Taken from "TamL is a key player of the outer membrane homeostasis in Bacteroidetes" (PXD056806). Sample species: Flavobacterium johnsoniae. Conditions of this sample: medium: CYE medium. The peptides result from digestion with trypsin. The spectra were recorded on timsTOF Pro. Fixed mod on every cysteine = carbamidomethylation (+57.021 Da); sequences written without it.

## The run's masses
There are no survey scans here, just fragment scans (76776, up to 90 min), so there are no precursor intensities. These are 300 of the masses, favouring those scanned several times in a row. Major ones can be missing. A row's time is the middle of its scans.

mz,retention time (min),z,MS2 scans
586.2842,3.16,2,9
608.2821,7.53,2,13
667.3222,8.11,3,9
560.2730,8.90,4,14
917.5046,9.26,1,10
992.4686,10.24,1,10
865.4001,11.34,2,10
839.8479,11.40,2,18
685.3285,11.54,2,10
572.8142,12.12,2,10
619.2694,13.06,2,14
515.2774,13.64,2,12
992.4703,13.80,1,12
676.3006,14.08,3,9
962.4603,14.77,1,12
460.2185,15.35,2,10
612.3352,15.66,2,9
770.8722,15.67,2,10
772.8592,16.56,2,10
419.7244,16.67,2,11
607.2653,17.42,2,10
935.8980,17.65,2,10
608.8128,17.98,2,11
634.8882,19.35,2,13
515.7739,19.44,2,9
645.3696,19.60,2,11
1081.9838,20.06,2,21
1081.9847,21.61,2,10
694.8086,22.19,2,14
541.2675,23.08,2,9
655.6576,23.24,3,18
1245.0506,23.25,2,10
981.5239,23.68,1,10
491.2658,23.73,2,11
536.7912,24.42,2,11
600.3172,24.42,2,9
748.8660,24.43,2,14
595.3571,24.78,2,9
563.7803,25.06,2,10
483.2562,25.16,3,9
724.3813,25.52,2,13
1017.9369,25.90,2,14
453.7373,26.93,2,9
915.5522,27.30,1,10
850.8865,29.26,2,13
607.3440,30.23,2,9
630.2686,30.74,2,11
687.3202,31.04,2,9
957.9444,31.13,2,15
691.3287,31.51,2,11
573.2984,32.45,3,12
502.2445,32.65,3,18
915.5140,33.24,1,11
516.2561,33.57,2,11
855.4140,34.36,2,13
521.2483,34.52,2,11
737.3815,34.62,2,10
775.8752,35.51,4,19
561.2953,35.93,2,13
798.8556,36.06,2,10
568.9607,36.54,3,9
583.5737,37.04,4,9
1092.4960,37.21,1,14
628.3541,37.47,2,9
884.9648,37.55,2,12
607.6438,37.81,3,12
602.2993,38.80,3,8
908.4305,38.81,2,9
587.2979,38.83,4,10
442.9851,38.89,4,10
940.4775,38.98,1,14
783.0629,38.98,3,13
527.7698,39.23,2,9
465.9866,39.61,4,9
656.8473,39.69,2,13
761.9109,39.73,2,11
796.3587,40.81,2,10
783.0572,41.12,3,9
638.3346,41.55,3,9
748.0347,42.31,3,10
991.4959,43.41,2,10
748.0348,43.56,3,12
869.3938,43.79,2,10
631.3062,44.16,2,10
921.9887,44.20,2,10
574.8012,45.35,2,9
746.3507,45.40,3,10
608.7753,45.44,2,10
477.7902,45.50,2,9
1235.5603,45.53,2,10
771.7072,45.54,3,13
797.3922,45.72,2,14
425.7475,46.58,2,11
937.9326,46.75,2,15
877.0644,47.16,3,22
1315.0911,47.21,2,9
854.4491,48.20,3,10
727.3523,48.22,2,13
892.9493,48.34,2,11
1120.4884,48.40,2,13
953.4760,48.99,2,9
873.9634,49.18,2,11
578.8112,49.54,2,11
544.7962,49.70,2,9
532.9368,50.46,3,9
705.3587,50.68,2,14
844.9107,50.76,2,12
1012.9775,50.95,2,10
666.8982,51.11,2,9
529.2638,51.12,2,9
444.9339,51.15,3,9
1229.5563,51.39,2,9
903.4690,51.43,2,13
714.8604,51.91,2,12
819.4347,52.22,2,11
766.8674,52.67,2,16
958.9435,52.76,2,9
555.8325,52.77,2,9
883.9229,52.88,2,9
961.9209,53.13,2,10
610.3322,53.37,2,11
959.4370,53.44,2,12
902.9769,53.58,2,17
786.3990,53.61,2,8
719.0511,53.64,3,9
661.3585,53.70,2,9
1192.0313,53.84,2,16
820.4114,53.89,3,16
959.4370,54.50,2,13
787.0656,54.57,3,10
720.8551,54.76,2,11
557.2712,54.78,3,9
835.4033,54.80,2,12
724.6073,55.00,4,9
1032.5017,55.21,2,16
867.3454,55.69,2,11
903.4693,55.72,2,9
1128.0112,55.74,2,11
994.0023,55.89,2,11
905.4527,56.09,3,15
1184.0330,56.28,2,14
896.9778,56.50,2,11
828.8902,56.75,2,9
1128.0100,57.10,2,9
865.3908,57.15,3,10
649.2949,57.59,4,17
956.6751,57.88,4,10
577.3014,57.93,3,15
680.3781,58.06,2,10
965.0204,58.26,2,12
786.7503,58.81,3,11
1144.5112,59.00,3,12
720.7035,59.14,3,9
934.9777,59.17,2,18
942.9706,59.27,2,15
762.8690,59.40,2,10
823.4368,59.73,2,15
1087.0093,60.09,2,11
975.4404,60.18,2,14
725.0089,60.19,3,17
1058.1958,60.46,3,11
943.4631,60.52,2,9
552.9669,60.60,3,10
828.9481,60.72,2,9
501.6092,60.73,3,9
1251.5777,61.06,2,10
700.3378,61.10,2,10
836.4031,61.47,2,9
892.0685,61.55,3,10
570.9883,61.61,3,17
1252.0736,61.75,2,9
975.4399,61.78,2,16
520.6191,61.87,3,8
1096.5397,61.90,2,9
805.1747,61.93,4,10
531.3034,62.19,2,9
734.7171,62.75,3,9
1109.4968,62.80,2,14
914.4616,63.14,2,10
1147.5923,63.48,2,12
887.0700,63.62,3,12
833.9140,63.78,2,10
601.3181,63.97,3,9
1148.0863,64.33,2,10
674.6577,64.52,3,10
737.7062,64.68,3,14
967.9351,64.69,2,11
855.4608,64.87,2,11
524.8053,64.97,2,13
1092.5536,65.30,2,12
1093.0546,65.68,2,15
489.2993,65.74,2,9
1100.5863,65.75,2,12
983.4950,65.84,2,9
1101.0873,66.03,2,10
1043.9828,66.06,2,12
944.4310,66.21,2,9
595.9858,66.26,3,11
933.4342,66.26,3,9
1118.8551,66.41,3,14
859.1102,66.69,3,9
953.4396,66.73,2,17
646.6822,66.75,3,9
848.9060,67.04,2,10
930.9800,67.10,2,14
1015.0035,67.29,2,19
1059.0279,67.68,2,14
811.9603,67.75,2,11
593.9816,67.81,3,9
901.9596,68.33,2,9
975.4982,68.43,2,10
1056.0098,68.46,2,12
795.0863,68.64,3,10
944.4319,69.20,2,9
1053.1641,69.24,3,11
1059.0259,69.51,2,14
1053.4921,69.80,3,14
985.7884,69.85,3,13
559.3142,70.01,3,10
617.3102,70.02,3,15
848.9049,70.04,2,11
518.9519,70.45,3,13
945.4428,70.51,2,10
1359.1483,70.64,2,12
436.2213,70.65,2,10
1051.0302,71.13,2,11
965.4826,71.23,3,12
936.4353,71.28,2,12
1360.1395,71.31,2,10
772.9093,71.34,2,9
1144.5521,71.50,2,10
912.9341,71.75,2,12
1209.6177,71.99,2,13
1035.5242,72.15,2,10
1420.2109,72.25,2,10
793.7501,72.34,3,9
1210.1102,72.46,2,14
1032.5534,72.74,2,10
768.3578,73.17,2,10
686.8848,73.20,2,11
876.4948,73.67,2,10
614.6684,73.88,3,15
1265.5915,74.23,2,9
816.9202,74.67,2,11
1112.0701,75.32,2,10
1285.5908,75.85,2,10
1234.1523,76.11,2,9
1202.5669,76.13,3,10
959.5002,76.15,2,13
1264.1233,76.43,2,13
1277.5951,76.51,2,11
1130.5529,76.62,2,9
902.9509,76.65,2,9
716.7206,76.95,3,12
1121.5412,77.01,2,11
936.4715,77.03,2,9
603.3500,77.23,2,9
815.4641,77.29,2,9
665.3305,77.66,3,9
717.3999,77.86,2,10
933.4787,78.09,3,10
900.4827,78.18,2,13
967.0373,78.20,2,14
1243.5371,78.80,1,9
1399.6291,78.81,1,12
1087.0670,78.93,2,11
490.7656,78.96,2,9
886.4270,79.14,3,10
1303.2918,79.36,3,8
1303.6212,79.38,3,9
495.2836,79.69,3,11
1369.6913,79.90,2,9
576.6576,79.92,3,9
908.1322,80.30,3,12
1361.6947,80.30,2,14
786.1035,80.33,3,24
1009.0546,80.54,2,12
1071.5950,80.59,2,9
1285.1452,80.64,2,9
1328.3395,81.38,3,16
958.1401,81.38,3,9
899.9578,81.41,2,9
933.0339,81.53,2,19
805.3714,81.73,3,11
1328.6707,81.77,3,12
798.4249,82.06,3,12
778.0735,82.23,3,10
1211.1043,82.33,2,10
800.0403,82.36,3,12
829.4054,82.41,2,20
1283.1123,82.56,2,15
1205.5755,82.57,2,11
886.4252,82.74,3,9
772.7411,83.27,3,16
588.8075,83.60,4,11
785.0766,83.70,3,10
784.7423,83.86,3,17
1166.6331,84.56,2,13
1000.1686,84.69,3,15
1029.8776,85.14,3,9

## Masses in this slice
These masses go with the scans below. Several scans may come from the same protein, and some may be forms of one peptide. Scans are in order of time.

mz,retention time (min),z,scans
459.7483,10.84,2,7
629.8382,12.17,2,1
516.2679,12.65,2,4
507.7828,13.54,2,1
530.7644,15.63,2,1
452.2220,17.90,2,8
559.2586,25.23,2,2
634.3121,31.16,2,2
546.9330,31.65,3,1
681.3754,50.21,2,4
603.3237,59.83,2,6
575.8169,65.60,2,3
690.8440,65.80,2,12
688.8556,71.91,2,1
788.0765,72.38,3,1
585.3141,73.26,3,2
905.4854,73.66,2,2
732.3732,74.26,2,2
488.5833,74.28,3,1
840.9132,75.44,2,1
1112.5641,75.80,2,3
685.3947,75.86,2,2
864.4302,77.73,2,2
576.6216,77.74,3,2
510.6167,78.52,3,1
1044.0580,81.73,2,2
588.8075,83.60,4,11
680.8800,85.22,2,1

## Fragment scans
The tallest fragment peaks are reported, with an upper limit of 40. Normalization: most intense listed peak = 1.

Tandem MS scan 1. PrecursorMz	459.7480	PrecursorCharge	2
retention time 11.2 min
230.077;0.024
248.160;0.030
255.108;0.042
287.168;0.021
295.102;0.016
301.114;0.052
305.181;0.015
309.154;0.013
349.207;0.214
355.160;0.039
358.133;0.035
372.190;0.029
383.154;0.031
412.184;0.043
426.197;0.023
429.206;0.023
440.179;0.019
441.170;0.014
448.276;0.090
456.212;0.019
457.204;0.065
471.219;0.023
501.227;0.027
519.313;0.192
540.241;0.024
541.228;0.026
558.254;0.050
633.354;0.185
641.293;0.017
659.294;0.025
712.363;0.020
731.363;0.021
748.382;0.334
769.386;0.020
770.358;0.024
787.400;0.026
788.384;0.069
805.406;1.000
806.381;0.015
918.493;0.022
Best candidate: LGN[Deamidated]NAVTTK - 95%
Source protein: RagB/SusD domain protein (Fjoh_0404, A5FMX2)
Fragment annotation:
- 248.160: y2
- 349.207: y3
- 448.276: y4
- 519.313: y5
- 633.354: y6
- 748.382: y7
- 805.406: y8
- 471.219: b5
- 787.400: y8-H2O
- 788.384: y8-NH3
- 383.154: b4-NH3
- 918.493: parent
- 230.077: int N[Deamidated]N
- 301.114: int N[Deamidated]NA
- 358.133: int GN[Deamidated]NA

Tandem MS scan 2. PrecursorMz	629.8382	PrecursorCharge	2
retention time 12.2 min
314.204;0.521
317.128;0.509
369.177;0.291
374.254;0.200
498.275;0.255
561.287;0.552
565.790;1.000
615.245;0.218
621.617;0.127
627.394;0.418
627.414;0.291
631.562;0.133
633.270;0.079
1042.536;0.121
Best candidate: MNALSDPRRAK - 90%
Source protein: RagB/SusD domain protein (Fjoh_0404, A5FMX2)
Fragment annotation:
- 374.254: y3
- 627.414: y5
- 314.204: y5(2+)
- 317.128: b3
- 615.245: b6-NH3

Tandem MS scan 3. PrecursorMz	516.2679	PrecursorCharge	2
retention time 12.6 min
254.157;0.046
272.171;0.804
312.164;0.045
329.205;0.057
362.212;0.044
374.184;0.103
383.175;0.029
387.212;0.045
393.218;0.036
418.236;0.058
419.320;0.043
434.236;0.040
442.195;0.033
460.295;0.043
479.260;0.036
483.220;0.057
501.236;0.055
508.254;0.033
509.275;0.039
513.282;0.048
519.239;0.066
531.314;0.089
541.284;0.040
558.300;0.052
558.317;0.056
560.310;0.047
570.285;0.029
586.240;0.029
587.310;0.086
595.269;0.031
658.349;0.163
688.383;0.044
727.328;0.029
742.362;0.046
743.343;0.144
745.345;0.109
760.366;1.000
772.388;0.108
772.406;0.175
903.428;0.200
Best candidate: KMNALSDPR - 99%
Source protein: RagB/SusD domain protein (Fjoh_0404, A5FMX2)
Fragment annotation:
- 272.171: y2
- 587.310: y5
- 658.349: y6
- 772.388: y7
- 903.428: y8
- 374.184: b3
- 558.300: b5
- 760.366: b7
- 570.285: y5-NH3
- 541.284: b5-NH3
- 742.362: b7-H2O
- 743.343: b7-NH3

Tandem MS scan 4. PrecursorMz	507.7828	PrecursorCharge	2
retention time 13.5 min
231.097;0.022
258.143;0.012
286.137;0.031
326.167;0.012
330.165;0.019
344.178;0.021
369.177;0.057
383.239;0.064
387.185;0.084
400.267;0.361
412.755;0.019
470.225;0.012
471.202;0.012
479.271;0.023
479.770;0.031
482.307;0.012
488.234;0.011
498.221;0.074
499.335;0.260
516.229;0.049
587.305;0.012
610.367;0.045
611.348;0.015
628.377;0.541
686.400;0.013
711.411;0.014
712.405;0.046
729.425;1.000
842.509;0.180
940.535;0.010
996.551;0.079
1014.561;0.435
Best candidate: GDITEVPKR - 99%
Source protein: RagB/SusD domain protein (Fjoh_0404, A5FMX2)
Fragment annotation:
- 400.267: y3
- 499.335: y4
- 628.377: y5
- 729.425: y6
- 842.509: y7
- 479.271: y8(2+)
- 286.137: b3
- 387.185: b4
- 516.229: b5
- 383.239: y3-NH3
- 482.307: y4-NH3
- 610.367: y5-H2O
- 611.348: y5-NH3
- 711.411: y6-H2O
- 712.405: y6-NH3
- 412.755: y7-H2O(2+)
- 369.177: b4-H2O
- 498.221: b5-H2O
- 258.143: a3
- 488.234: a5
- 1014.561: parent
- 231.097: int TE
- 330.165: int DIT

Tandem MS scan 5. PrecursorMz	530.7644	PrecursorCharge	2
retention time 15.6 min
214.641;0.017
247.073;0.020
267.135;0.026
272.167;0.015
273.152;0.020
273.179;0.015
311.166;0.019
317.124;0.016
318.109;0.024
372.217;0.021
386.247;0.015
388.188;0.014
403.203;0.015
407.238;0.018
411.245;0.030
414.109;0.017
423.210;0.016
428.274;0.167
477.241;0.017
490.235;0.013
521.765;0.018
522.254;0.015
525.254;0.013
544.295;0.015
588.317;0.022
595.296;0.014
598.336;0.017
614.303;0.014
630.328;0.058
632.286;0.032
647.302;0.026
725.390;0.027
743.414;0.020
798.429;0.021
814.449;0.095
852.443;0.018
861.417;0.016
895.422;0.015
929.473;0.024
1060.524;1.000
Best candidate: MN[Deamidated]ALSDPRR - 95%
Source protein: RagB/SusD domain protein (Fjoh_0404, A5FMX2)
Fragment annotation:
- 428.274: y3
- 630.328: y5
- 743.414: y6
- 372.217: y6(2+)
- 814.449: y7
- 929.473: y8
- 247.073: b2
- 318.109: b3
- 411.245: y3-NH3
- 725.390: y6-H2O
- 521.765: parent-H2O(2+)
- 522.254: parent-NH3(2+)

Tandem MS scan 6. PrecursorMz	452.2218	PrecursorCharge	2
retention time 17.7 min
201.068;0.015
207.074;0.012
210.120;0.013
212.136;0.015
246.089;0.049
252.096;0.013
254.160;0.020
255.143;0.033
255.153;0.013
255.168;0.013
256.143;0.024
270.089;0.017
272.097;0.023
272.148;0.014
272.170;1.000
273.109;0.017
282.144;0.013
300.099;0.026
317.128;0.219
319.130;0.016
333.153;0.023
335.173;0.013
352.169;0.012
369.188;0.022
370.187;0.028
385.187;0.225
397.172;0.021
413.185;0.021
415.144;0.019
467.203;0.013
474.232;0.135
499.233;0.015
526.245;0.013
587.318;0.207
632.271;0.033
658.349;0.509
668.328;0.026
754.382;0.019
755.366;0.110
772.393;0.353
Compared with scan 3, this peptide measures about 128.09 Da lighter. The peaks in common include scan 3's y2, y5, y6 and y7. Shifted by that mass: scan 3's b3 to 246.089 (b2 here), b7 to 632.271 (b6 here).
Best candidate: MNALSDPR - 99%
Source protein: RagB/SusD domain protein (Fjoh_0404, A5FMX2)
Fragment annotation:
- 272.170: y2
- 474.232: y4
- 587.318: y5
- 658.349: y6
- 772.393: y7
- 246.089: b2
- 317.128: b3
- 632.271: b6
- 254.160: y2-H2O
- 255.143: y2-NH3
- 369.188: y3-H2O
- 754.382: y7-H2O
- 755.366: y7-NH3
- 300.099: b3-NH3
- 413.185: b4-NH3
- 499.233: b5-H2O

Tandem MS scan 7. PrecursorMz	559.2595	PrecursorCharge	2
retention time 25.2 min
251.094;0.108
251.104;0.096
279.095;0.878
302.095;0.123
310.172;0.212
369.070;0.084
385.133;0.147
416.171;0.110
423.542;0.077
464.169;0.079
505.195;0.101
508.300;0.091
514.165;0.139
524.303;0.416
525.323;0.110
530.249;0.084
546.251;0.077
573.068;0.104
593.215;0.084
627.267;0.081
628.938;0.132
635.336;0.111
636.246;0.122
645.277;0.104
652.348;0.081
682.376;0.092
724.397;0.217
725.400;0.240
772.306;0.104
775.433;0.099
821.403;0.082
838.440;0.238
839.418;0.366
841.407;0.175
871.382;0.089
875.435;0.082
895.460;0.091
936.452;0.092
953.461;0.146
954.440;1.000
Best candidate: YDDAQ[Deamidated]TIYK - 75%; else YDDAQTIYK with an M+1 precursor - 20%
Either deamidation, or the instrument picked a heavier isotope.
Source protein: RagB/SusD domain protein (Fjoh_0404, A5FMX2)
Fragment annotation for the first candidate:
- 310.172: y2
- 524.303: y4
- 724.397: y6
- 839.418: y7
- 954.440: y8
- 279.095: b2
- 635.336: y5-H2O
- 821.403: y7-H2O
- 251.104: a2
- 302.095: int DDA

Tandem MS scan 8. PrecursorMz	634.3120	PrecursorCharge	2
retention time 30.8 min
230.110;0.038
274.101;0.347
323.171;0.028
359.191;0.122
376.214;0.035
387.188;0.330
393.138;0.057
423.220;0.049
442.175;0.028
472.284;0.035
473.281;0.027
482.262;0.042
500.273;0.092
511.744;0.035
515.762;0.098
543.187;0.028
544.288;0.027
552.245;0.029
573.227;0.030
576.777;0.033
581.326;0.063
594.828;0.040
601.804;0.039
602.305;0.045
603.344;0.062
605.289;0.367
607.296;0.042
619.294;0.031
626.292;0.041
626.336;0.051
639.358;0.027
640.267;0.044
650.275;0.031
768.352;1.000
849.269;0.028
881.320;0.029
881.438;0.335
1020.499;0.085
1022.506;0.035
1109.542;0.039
Best candidate: SADLIYGGDTQK - 99%
Source protein: RagB/SusD domain protein (Fjoh_0404, A5FMX2)
Fragment annotation:
- 376.214: y3
- 605.289: y6
- 768.352: y7
- 881.438: y8
- 1109.542: y10
- 274.101: b3
- 387.188: b4
- 500.273: b5
- 359.191: y3-NH3
- 482.262: b5-H2O
- 393.138: int YGGD

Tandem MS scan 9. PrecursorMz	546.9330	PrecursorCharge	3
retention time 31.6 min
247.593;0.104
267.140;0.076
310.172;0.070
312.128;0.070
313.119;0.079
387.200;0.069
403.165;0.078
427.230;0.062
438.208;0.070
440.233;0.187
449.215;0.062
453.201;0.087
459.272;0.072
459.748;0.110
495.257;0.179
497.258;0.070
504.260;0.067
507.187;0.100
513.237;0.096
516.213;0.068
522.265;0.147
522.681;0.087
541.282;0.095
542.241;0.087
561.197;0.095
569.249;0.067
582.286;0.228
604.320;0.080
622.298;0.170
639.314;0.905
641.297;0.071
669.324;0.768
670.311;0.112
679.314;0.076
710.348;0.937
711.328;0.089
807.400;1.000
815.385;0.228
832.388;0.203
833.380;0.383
Best candidate: KYFTEYPAGSGQYK - 99%
Source protein: RagB/SusD domain protein (Fjoh_0404, A5FMX2)
Fragment annotation:
- 310.172: y2
- 495.257: y4
- 582.286: y5
- 639.314: y6
- 710.348: y7
- 807.400: y8
- 669.324: b5
- 832.388: b6
- 522.265: b4-H2O

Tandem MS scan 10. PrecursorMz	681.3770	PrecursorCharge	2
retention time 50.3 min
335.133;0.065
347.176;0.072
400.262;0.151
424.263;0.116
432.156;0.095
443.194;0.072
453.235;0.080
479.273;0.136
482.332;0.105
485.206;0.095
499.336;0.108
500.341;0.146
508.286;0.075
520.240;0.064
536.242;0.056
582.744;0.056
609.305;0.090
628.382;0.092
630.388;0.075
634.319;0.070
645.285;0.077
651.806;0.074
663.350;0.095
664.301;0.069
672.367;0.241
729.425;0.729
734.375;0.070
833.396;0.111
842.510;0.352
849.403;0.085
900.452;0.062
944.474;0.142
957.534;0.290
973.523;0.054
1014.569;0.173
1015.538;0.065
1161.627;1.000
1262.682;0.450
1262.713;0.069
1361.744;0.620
Compared with scan 4, the neutral mass is about 347.19 Da heavier. The peaks in common include that scan's y3, y4, y5, y6, y7 and y8(2+). Shifted by that mass: that scan's b4 to 734.375 (b7 here).
Best candidate: VTFGDITEVPKR - 99%
Source protein: RagB/SusD domain protein (Fjoh_0404, A5FMX2)
Fragment annotation:
- 400.262: y3
- 499.336: y4
- 628.382: y5
- 729.425: y6
- 842.510: y7
- 957.534: y8
- 479.273: y8(2+)
- 1014.569: y9
- 1161.627: y10
- 1262.682: y11
- 520.240: b5
- 734.375: b7
- 944.474: b9-H2O
- 672.367: parent-H2O(2+)
- 1361.744: parent

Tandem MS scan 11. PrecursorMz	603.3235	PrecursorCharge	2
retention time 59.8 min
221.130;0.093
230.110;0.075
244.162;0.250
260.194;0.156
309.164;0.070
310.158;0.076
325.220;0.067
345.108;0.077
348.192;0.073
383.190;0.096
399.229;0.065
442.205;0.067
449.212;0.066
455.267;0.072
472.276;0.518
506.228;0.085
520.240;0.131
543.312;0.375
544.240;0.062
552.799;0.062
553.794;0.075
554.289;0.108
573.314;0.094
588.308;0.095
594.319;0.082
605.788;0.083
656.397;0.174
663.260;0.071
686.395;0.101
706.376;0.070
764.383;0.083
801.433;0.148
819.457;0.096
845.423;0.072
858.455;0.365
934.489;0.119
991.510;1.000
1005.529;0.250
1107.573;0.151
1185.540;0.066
Against scan 10, the neutral mass is about 156.11 Da lighter. Recurring here: scan 10's b5. Shifted by that mass: scan 10's y3 to 244.162 (y2 here), y5 to 472.276 (y4 here), y6 to 573.314 (y5 here), y7 to 686.395 (y6 here), y8 to 801.433 (y7 here).
Best candidate: VTFGDITEVPK - 99%
Source protein: RagB/SusD domain protein (Fjoh_0404, A5FMX2)
Fragment annotation:
- 244.162: y2
- 472.276: y4
- 573.314: y5
- 686.395: y6
- 801.433: y7
- 858.455: y8
- 1005.529: y9
- 553.794: y10(2+)
- 348.192: b3
- 520.240: b5
- 325.220: y3-H2O
- 594.319: parent-H2O(2+)

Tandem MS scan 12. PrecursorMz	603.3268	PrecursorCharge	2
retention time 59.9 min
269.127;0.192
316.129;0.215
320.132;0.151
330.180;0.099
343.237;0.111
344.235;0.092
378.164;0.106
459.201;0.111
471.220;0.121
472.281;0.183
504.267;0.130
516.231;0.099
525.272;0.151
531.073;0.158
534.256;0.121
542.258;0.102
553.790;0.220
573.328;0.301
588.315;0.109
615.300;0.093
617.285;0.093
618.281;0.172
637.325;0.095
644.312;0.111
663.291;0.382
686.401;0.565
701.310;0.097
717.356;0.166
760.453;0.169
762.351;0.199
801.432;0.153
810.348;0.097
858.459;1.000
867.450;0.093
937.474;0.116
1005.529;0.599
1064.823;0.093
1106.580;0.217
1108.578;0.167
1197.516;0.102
Same precursor as scan 11 and at about the same time. The peaks in common include scan 11's y4, y5, y6, y7, y8, y9 and y10(2+).
Best candidate: VTFGDITEVPK - 99%
Source protein: RagB/SusD domain protein (Fjoh_0404, A5FMX2)
Fragment annotation:
- 343.237: y3
- 472.281: y4
- 573.328: y5
- 686.401: y6
- 801.432: y7
- 858.459: y8
- 1005.529: y9
- 1106.580: y10
- 553.790: y10(2+)
- 330.180: b3-H2O

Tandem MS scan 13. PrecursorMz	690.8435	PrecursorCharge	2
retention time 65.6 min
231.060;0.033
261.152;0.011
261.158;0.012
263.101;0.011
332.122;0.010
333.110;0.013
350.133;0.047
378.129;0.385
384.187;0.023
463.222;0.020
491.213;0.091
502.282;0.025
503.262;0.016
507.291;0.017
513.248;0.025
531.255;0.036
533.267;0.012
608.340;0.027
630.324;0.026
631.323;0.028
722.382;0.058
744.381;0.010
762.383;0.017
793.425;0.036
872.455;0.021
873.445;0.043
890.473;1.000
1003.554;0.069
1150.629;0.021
Best candidate: DDFLPANTFVNK - 99%
Source protein: RagB/SusD domain protein (Fjoh_0404, A5FMX2)
Fragment annotation:
- 261.158: y2
- 507.291: y4
- 608.340: y5
- 722.382: y6
- 793.425: y7
- 890.473: y8
- 1003.554: y9
- 502.282: y9(2+)
- 1150.629: y10
- 231.060: b2
- 378.129: b3
- 491.213: b4
- 872.455: y8-H2O
- 873.445: y8-NH3
- 350.133: a3
- 463.222: a4
- 263.101: int DF
- 384.187: int PANT
- 531.255: int PANTF
- 630.324: int PANTFV

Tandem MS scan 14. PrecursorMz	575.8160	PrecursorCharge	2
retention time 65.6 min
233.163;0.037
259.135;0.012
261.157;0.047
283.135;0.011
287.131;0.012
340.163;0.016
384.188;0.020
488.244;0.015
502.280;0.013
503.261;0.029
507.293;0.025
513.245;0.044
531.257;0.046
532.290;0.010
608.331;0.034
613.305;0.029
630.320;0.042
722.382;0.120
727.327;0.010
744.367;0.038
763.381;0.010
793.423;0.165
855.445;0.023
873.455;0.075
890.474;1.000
Compared with scan 13, the neutral mass is about 230.05 Da lighter. The peaks in common include that scan's y4, y5, y6, y7 and y9(2+). Moved by the same mass: that scan's b4 to 261.157 (b2 here).
Best candidate: FLPANTFVNK - 99%
Source protein: RagB/SusD domain protein (Fjoh_0404, A5FMX2)
Fragment annotation:
- 507.293: y4
- 608.331: y5
- 722.382: y6
- 793.423: y7
- 502.280: y9(2+)
- 261.157: b2
- 890.474: b8
- 873.455: b8-NH3
- 233.163: a2
- 384.188: int PANT
- 531.257: int PANTF
- 630.320: int PANTFV

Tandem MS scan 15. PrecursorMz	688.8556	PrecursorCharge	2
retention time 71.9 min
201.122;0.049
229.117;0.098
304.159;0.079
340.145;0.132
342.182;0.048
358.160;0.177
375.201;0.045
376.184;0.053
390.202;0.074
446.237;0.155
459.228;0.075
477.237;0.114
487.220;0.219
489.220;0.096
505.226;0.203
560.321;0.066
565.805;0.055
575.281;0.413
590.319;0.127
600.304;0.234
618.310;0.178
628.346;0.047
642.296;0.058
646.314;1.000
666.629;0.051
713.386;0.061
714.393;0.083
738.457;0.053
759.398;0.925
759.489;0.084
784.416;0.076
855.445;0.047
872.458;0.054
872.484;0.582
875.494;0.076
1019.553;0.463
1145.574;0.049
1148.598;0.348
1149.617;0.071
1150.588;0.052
Best candidate: EVEFLLAEAAER - 99%
Source protein: RagB/SusD domain protein (Fjoh_0404, A5FMX2)
Fragment annotation:
- 304.159: y2
- 375.201: y3
- 446.237: y4
- 575.281: y5
- 646.314: y6
- 759.398: y7
- 872.484: y8
- 1019.553: y9
- 1148.598: y10
- 229.117: b2
- 358.160: b3
- 505.226: b4
- 618.310: b5
- 855.445: y8-NH3
- 565.805: y10-H2O(2+)
- 340.145: b3-H2O
- 487.220: b4-H2O
- 600.304: b5-H2O
- 713.386: b6-H2O
- 784.416: b7-H2O
- 201.122: a2
- 477.237: a4
- 590.319: a5
- 376.184: int VEF
- 390.202: int EFL

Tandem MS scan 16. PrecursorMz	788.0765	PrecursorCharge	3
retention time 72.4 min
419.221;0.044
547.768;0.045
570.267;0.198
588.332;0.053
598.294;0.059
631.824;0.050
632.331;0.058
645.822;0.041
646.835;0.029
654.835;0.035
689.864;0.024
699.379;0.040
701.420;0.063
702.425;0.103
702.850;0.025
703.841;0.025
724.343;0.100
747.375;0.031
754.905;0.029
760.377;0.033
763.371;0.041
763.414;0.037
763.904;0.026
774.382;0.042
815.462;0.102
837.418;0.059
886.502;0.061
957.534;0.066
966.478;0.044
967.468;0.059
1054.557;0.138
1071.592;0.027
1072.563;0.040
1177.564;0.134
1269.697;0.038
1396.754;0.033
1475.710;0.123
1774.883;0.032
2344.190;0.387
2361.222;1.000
Best candidate: RYSYPGIEQTLN[Ammonia-loss]AANLEAAVAK - 75%
Source protein: RagB/SusD domain protein (Fjoh_0404, A5FMX2), if the peptide is right
Fragment annotation:
- 588.332: y6
- 701.420: y7
- 815.462: y8
- 886.502: y9
- 957.534: y10
- 1054.557: y11
- 1396.754: y14
- 570.267: b4
- 724.343: b6
- 837.418: b7
- 419.221: b7(2+)
- 966.478: b8
- 547.768: b9(2+)
- 598.294: b10(2+)
- 654.835: b11(2+)
- 774.382: b14(2+)
- 1774.883: b16
- 689.864: y14-H2O(2+)
- 1177.564: b10-H2O
- 645.822: b11-H2O(2+)

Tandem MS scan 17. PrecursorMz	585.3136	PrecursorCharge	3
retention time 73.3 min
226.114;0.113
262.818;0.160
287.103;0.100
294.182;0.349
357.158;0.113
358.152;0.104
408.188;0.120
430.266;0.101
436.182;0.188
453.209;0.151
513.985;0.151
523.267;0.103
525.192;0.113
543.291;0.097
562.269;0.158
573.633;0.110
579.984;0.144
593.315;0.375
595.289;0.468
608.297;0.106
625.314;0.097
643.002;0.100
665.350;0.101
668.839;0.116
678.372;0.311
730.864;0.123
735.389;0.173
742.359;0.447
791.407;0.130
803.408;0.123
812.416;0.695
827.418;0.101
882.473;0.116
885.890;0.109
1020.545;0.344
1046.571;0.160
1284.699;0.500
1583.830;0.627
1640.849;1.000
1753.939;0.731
Best candidate: LGNNAVTTKLFWDKF - 99%
Source protein: RagB/SusD domain protein (Fjoh_0404, A5FMX2)
Fragment annotation:
- 294.182: y2
- 595.289: y4
- 742.359: y5
- 593.315: y9(2+)
- 1284.699: y10
- 678.372: y11(2+)
- 735.389: y12(2+)
- 1583.830: y13
- 1640.849: y14
- 812.416: y14-NH3(2+)
- 453.209: b5-NH3
- 882.473: b9-NH3
- 1753.939: parent
- 430.266: int VTTK
- 562.269: int LFWD

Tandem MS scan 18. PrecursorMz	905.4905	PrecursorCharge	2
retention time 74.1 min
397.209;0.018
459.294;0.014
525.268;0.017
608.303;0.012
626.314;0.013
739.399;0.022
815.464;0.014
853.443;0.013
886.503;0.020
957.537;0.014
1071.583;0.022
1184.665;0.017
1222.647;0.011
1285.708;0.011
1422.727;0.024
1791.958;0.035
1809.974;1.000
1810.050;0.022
Best candidate: PGIEQTLNAANLEAAVAK - 99%
Source protein: RagB/SusD domain protein (Fjoh_0404, A5FMX2)
Fragment annotation:
- 459.294: y5
- 815.464: y8
- 886.503: y9
- 957.537: y10
- 1071.583: y11
- 1184.665: y12
- 1285.708: y13
- 397.209: b4
- 525.268: b5
- 626.314: b6
- 739.399: b7
- 853.443: b8
- 1222.647: b12
- 1422.727: b14
- 608.303: b6-H2O
- 1809.974: parent

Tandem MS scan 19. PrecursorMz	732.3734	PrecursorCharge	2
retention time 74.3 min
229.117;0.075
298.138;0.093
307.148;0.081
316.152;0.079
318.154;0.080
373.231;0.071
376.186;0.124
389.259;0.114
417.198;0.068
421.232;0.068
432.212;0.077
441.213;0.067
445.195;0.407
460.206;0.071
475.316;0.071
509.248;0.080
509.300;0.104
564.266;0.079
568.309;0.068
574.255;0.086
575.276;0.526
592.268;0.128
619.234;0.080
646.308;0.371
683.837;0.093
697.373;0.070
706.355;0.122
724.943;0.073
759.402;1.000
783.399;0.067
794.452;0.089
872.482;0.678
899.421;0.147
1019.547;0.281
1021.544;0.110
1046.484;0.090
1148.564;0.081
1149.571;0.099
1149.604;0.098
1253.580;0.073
Relative to scan 15, the neutral mass is about 87.04 Da heavier. Shared peaks include scan 15's y5, y6, y7, y8 and y9. Moved by the same mass: that scan's b2 to 316.152 (b3 here), b3 to 445.195 (b4 here), b4 to 592.268 (b5 here).
Best candidate: SEVEFLLAEAAER - 99%
Source protein: RagB/SusD domain protein (Fjoh_0404, A5FMX2)
Fragment annotation:
- 575.276: y5
- 646.308: y6
- 759.402: y7
- 872.482: y8
- 1019.547: y9
- 316.152: b3
- 445.195: b4
- 592.268: b5
- 298.138: b3-H2O
- 574.255: b5-H2O
- 417.198: a4
- 564.266: a5
- 229.117: int EV
- 376.186: int VEF

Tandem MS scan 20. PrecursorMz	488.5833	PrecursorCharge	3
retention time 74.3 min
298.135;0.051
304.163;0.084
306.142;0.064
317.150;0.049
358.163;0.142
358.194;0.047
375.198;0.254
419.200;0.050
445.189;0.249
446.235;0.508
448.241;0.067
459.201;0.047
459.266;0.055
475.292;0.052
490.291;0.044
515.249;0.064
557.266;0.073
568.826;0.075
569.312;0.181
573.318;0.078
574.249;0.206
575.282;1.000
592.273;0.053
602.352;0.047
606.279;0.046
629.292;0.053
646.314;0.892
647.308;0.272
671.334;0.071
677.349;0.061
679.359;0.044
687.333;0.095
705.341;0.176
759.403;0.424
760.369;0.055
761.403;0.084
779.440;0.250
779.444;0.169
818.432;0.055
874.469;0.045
The same neutral mass as scan 19, in a different charge state and at about the same time. Shared peaks include that scan's b4, b5, y5, y6 and y7.
Best candidate: SEVEFLLAEAAER - 99%
Source protein: RagB/SusD domain protein (Fjoh_0404, A5FMX2)
Fragment annotation:
- 304.163: y2
- 375.198: y3
- 446.235: y4
- 575.282: y5
- 646.314: y6
- 759.403: y7
- 445.189: b4
- 592.273: b5
- 705.341: b6
- 818.432: b7
- 557.266: y5-H2O
- 629.292: y6-NH3
- 298.135: b3-H2O
- 574.249: b5-H2O
- 687.333: b6-H2O
- 677.349: a6
- 358.163: int EVE

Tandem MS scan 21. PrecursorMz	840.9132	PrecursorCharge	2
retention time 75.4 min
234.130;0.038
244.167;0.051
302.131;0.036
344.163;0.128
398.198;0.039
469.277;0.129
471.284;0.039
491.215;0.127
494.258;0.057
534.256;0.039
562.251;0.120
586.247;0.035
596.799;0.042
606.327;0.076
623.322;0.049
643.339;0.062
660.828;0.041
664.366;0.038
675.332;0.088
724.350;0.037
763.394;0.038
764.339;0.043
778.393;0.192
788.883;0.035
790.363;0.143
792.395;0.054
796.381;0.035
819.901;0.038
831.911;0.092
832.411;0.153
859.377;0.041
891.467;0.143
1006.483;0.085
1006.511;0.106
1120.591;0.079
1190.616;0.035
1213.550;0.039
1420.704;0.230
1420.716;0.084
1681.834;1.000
Best candidate: PYTEALDIDGHPQPK - 99%
Source protein: RagB/SusD domain protein (Fjoh_0404, A5FMX2)
Fragment annotation:
- 244.167: y2
- 469.277: y4
- 606.327: y5
- 778.393: y7
- 891.467: y8
- 1006.483: y9
- 1190.616: y11
- 1420.704: y13
- 792.395: y14(2+)
- 491.215: b4
- 562.251: b5
- 675.332: b6
- 790.363: b7
- 344.163: b3-H2O
- 534.256: a5
- 831.911: parent-H2O(2+)
- 832.411: parent-NH3(2+)

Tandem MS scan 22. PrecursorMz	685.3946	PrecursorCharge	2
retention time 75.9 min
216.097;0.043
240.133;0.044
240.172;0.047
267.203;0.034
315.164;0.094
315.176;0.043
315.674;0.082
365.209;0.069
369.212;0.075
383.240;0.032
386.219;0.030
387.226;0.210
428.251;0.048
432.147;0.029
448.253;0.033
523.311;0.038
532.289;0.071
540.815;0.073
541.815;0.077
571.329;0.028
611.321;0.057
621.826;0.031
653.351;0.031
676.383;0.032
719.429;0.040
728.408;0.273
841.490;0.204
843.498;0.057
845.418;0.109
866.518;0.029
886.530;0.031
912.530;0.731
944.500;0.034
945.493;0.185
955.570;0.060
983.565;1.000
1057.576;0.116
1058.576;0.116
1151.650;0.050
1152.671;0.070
Best candidate: RLDFPVLAAPAVT - 99%
Source protein: RagB/SusD domain protein (Fjoh_0404, A5FMX2)
Fragment annotation:
- 387.226: y4
- 532.289: b4
- 728.408: b6
- 841.490: b7
- 912.530: b8
- 983.565: b9
- 540.815: b10(2+)
- 1151.650: b11
- 369.212: y4-H2O
- 611.321: b5-H2O
- 448.253: b8-NH3(2+)
- 955.570: a9
- 676.383: parent-H2O(2+)
- 240.133: int AAP

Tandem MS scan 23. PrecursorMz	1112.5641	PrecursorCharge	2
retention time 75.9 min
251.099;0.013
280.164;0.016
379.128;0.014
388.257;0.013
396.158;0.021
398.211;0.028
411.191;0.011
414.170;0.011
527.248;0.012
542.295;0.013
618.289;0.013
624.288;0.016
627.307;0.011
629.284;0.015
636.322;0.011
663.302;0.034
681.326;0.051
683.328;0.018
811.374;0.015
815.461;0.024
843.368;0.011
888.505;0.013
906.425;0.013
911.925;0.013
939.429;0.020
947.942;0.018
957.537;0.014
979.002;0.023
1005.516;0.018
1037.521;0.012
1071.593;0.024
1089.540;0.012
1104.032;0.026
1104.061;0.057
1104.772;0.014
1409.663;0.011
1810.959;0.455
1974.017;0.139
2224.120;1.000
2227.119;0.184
Relative to scan 18, the neutral mass is about 414.15 Da heavier. Recurring here: scan 18's y8, y10 and y11.
Best candidate: YSYPGIEQ[Deamidated]TLNAANLEAAVAK - 70%; else YSYPGIEQTLN[Deamidated]AANLEAAVAK - 15%
Positional isomers that this scan does not fully resolve.
Source protein: RagB/SusD domain protein (Fjoh_0404, A5FMX2)
Fragment annotation for the first candidate:
- 388.257: y4
- 815.461: y8
- 957.537: y10
- 1071.593: y11
- 1810.959: y18
- 1974.017: y19
- 251.099: b2
- 414.170: b3
- 681.326: b6
- 1409.663: b13
- 979.002: y19-NH3(2+)
- 396.158: b3-H2O
- 1104.061: parent-NH3(2+)
- 2224.120: parent

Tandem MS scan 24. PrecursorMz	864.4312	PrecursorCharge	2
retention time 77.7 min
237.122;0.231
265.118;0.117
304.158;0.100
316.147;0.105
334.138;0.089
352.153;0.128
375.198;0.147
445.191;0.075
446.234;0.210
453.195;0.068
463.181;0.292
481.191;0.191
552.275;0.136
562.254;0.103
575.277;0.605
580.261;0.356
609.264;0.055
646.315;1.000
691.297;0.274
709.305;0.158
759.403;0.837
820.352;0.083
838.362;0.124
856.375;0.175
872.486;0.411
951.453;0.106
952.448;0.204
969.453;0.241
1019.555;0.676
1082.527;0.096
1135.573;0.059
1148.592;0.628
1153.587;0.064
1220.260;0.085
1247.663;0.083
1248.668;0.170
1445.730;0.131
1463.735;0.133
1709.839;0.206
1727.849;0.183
Against scan 19, the neutral mass is about 264.12 Da heavier. The peaks in common include that scan's y5, y6, y7, y8 and y9. Shifted by that mass: scan 19's b3 to 580.261 (b5 here), b4 to 709.305 (b6 here), b5 to 856.375 (b7 here).
Best candidate: TYSEVEFLLAEAAER - 99%
Source protein: RagB/SusD domain protein (Fjoh_0404, A5FMX2)
Fragment annotation:
- 304.158: y2
- 375.198: y3
- 446.234: y4
- 575.277: y5
- 646.315: y6
- 759.403: y7
- 872.486: y8
- 1019.555: y9
- 1148.592: y10
- 1247.663: y11
- 1463.735: y13
- 265.118: b2
- 352.153: b3
- 481.191: b4
- 580.261: b5
- 709.305: b6
- 856.375: b7
- 969.453: b8
- 1082.527: b9
- 1153.587: b10
- 1445.730: y13-H2O
- 334.138: b3-H2O
- 463.181: b4-H2O
- 562.254: b5-H2O
- 691.297: b6-H2O
- 838.362: b7-H2O
- 951.453: b8-H2O
- 1135.573: b10-H2O
- 237.122: a2
- 453.195: a4
- 1727.849: parent
- 316.147: int SEV
- 445.191: int SEVE

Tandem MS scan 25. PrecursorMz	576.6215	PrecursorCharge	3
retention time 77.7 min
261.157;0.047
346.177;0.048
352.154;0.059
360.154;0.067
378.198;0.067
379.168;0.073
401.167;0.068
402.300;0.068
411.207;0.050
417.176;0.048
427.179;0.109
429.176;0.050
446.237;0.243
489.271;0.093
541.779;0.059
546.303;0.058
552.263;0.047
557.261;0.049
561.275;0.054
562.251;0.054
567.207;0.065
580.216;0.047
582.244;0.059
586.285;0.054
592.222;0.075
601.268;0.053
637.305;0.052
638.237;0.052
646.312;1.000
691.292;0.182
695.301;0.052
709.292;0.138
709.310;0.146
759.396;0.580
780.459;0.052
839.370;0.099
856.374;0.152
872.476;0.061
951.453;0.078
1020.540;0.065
The same neutral mass as scan 24, in a different charge state and at about the same time. Recurring here: scan 24's b3, b6, b7, y4, y6, y7 and y8.
Best candidate: TYSEVEFLLAEAAER - 90%
Source protein: RagB/SusD domain protein (Fjoh_0404, A5FMX2)
Fragment annotation:
- 446.237: y4
- 646.312: y6
- 759.396: y7
- 872.476: y8
- 352.154: b3
- 709.310: b6
- 856.374: b7
- 557.261: y5-H2O
- 562.251: b5-H2O
- 691.292: b6-H2O
- 951.453: b8-H2O
- 401.167: int EAAE
- 489.271: int VEFL

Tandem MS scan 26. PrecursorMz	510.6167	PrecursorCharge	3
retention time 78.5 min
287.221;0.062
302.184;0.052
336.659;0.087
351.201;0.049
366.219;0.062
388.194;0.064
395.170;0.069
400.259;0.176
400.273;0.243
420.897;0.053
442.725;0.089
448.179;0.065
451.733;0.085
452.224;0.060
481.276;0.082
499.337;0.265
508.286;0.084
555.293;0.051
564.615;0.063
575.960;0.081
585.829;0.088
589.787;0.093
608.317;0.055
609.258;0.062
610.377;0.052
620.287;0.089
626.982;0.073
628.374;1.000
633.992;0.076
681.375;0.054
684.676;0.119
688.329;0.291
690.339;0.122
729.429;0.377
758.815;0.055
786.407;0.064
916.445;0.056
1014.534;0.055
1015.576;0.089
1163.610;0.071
Relative to scan 10, the neutral mass is about 168.09 Da heavier. The peaks in common include scan 10's y3, y4, y5 and y6. Shifted by that mass: that scan's b5 to 688.329 (b7 here).
Best candidate: PAVTFGDITEVPKR - 90%
Source protein: RagB/SusD domain protein (Fjoh_0404, A5FMX2)
Fragment annotation:
- 400.273: y3
- 499.337: y4
- 628.374: y5
- 729.429: y6
- 681.375: y12(2+)
- 688.329: b7
- 610.377: y5-H2O
- 351.201: b4-H2O
- 555.293: b6-H2O

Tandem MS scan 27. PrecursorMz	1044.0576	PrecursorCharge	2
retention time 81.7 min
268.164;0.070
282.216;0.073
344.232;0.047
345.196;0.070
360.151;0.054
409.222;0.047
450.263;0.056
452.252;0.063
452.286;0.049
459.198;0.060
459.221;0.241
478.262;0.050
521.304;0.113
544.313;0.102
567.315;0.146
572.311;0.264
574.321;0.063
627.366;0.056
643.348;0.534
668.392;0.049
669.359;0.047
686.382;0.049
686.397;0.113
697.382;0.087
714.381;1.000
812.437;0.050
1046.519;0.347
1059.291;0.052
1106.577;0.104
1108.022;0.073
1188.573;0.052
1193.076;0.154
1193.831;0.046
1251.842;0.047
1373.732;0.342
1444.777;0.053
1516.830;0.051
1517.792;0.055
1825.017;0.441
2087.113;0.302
Best candidate: DFPVLAAPAVTFGDITEVPK - 90%
Source protein: RagB/SusD domain protein (Fjoh_0404, A5FMX2)
Fragment annotation:
- 686.397: y6
- 1106.577: y10
- 1373.732: y13
- 1444.777: y14
- 1825.017: y18
- 360.151: b3
- 459.221: b4
- 572.311: b5
- 643.348: b6
- 714.381: b7
- 668.392: y6-H2O
- 544.313: a5
- 2087.113: parent
- 268.164: int PAV
- 452.286: int PVLAA

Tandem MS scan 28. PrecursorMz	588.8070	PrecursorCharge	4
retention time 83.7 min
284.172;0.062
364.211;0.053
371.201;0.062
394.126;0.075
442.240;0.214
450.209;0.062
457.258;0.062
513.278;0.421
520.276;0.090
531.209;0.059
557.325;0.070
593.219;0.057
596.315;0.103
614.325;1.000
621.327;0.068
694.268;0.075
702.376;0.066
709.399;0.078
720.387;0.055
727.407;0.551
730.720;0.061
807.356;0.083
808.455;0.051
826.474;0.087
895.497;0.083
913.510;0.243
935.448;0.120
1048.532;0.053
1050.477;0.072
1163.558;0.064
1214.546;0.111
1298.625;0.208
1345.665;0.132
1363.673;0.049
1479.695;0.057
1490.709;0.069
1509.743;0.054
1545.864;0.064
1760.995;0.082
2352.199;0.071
Best candidate: YDDAQTIYKDLLSVLTAASHK - 99%
Source protein: RagB/SusD domain protein (Fjoh_0404, A5FMX2)
Fragment annotation:
- 284.172: y2
- 371.201: y3
- 442.240: y4
- 513.278: y5
- 614.325: y6
- 727.407: y7
- 364.211: y7(2+)
- 826.474: y8
- 913.510: y9
- 457.258: y9(2+)
- 1545.864: y14
- 394.126: b3
- 593.219: b5
- 694.268: b6
- 807.356: b7
- 596.315: y6-H2O
- 709.399: y7-H2O
- 895.497: y9-H2O
- 2352.199: parent
- 520.276: int IYKD

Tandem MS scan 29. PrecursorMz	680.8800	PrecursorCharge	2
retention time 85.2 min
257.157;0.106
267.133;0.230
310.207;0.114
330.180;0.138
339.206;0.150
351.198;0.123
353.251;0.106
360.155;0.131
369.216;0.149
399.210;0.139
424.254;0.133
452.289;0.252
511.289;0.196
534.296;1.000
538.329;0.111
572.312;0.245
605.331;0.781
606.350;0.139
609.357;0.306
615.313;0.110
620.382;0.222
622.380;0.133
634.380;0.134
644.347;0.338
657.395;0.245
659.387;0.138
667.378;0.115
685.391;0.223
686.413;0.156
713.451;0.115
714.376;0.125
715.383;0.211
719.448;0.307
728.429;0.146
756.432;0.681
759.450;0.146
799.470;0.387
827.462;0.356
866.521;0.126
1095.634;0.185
Best candidate: LDFPVLAAPAVTF - 90%
Source protein: RagB/SusD domain protein (Fjoh_0404, A5FMX2)
Fragment annotation:
- 267.133: y2
- 534.296: y5
- 605.331: y6
- 572.312: b5
- 685.391: b6
- 756.432: b7
- 827.462: b8
- 667.378: b6-H2O
- 657.395: a6
- 799.470: a8
- 339.206: int APAV
- 360.155: int DFP
- 369.216: int PAVT
- 452.289: int PVLAA

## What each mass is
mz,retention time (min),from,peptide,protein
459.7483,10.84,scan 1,LGN[Deamidated]NAVTTK,RagB/SusD domain protein (A5FMX2)
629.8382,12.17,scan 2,MNALSDPRRAK,RagB/SusD domain protein (A5FMX2)
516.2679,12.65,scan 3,KMNALSDPR,RagB/SusD domain protein (A5FMX2)
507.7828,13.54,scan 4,GDITEVPKR,RagB/SusD domain protein (A5FMX2)
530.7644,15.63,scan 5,MN[Deamidated]ALSDPRR,RagB/SusD domain protein (A5FMX2)
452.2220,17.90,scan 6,MNALSDPR,RagB/SusD domain protein (A5FMX2)
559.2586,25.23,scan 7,YDDAQ[Deamidated]TIYK (uncertain),RagB/SusD domain protein (A5FMX2)
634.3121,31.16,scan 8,SADLIYGGDTQK,RagB/SusD domain protein (A5FMX2)
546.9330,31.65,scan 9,KYFTEYPAGSGQYK,RagB/SusD domain protein (A5FMX2)
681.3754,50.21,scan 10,VTFGDITEVPKR,RagB/SusD domain protein (A5FMX2)
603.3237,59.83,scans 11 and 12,VTFGDITEVPK,RagB/SusD domain protein (A5FMX2)
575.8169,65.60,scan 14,FLPANTFVNK,RagB/SusD domain protein (A5FMX2)
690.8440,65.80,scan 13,DDFLPANTFVNK,RagB/SusD domain protein (A5FMX2)
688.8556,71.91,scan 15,EVEFLLAEAAER,RagB/SusD domain protein (A5FMX2)
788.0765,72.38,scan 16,RYSYPGIEQTLN[Ammonia-loss]AANLEAAVAK (uncertain),"RagB/SusD domain protein (A5FMX2), if the peptide is right"
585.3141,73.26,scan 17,LGNNAVTTKLFWDKF,RagB/SusD domain protein (A5FMX2)
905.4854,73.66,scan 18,PGIEQTLNAANLEAAVAK,RagB/SusD domain protein (A5FMX2)
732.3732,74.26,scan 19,SEVEFLLAEAAER,RagB/SusD domain protein (A5FMX2)
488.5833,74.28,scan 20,SEVEFLLAEAAER,RagB/SusD domain protein (A5FMX2)
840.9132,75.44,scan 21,PYTEALDIDGHPQPK,RagB/SusD domain protein (A5FMX2)
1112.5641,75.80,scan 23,YSYPGIEQ[Deamidated]TLNAANLEAAVAK (site uncertain),RagB/SusD domain protein (A5FMX2)
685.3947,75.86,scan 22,RLDFPVLAAPAVT,RagB/SusD domain protein (A5FMX2)
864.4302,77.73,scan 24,TYSEVEFLLAEAAER,RagB/SusD domain protein (A5FMX2)
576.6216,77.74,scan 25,TYSEVEFLLAEAAER,RagB/SusD domain protein (A5FMX2)
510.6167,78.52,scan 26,PAVTFGDITEVPKR,RagB/SusD domain protein (A5FMX2)
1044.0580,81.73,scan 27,DFPVLAAPAVTFGDITEVPK,RagB/SusD domain protein (A5FMX2)
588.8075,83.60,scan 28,YDDAQTIYKDLLSVLTAASHK,RagB/SusD domain protein (A5FMX2)
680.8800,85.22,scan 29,LDFPVLAAPAVTF,RagB/SusD domain protein (A5FMX2)

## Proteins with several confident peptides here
- Scans 1, 2, 3, 4, 5, 6, 7, 8, 9, 10, 11, 12, 13, 14, 15, 17, 18, 19, 20, 21, 22, 23, 24, 25, 26, 27, 28 and 29: 25 peptides of RagB/SusD domain protein (Fjoh_0404, A5FMX2). These scans cover residues 153-188, 198-209, 277-312, 343-357 and 430-488 of its 488 residues. Scan 16 may belong here too.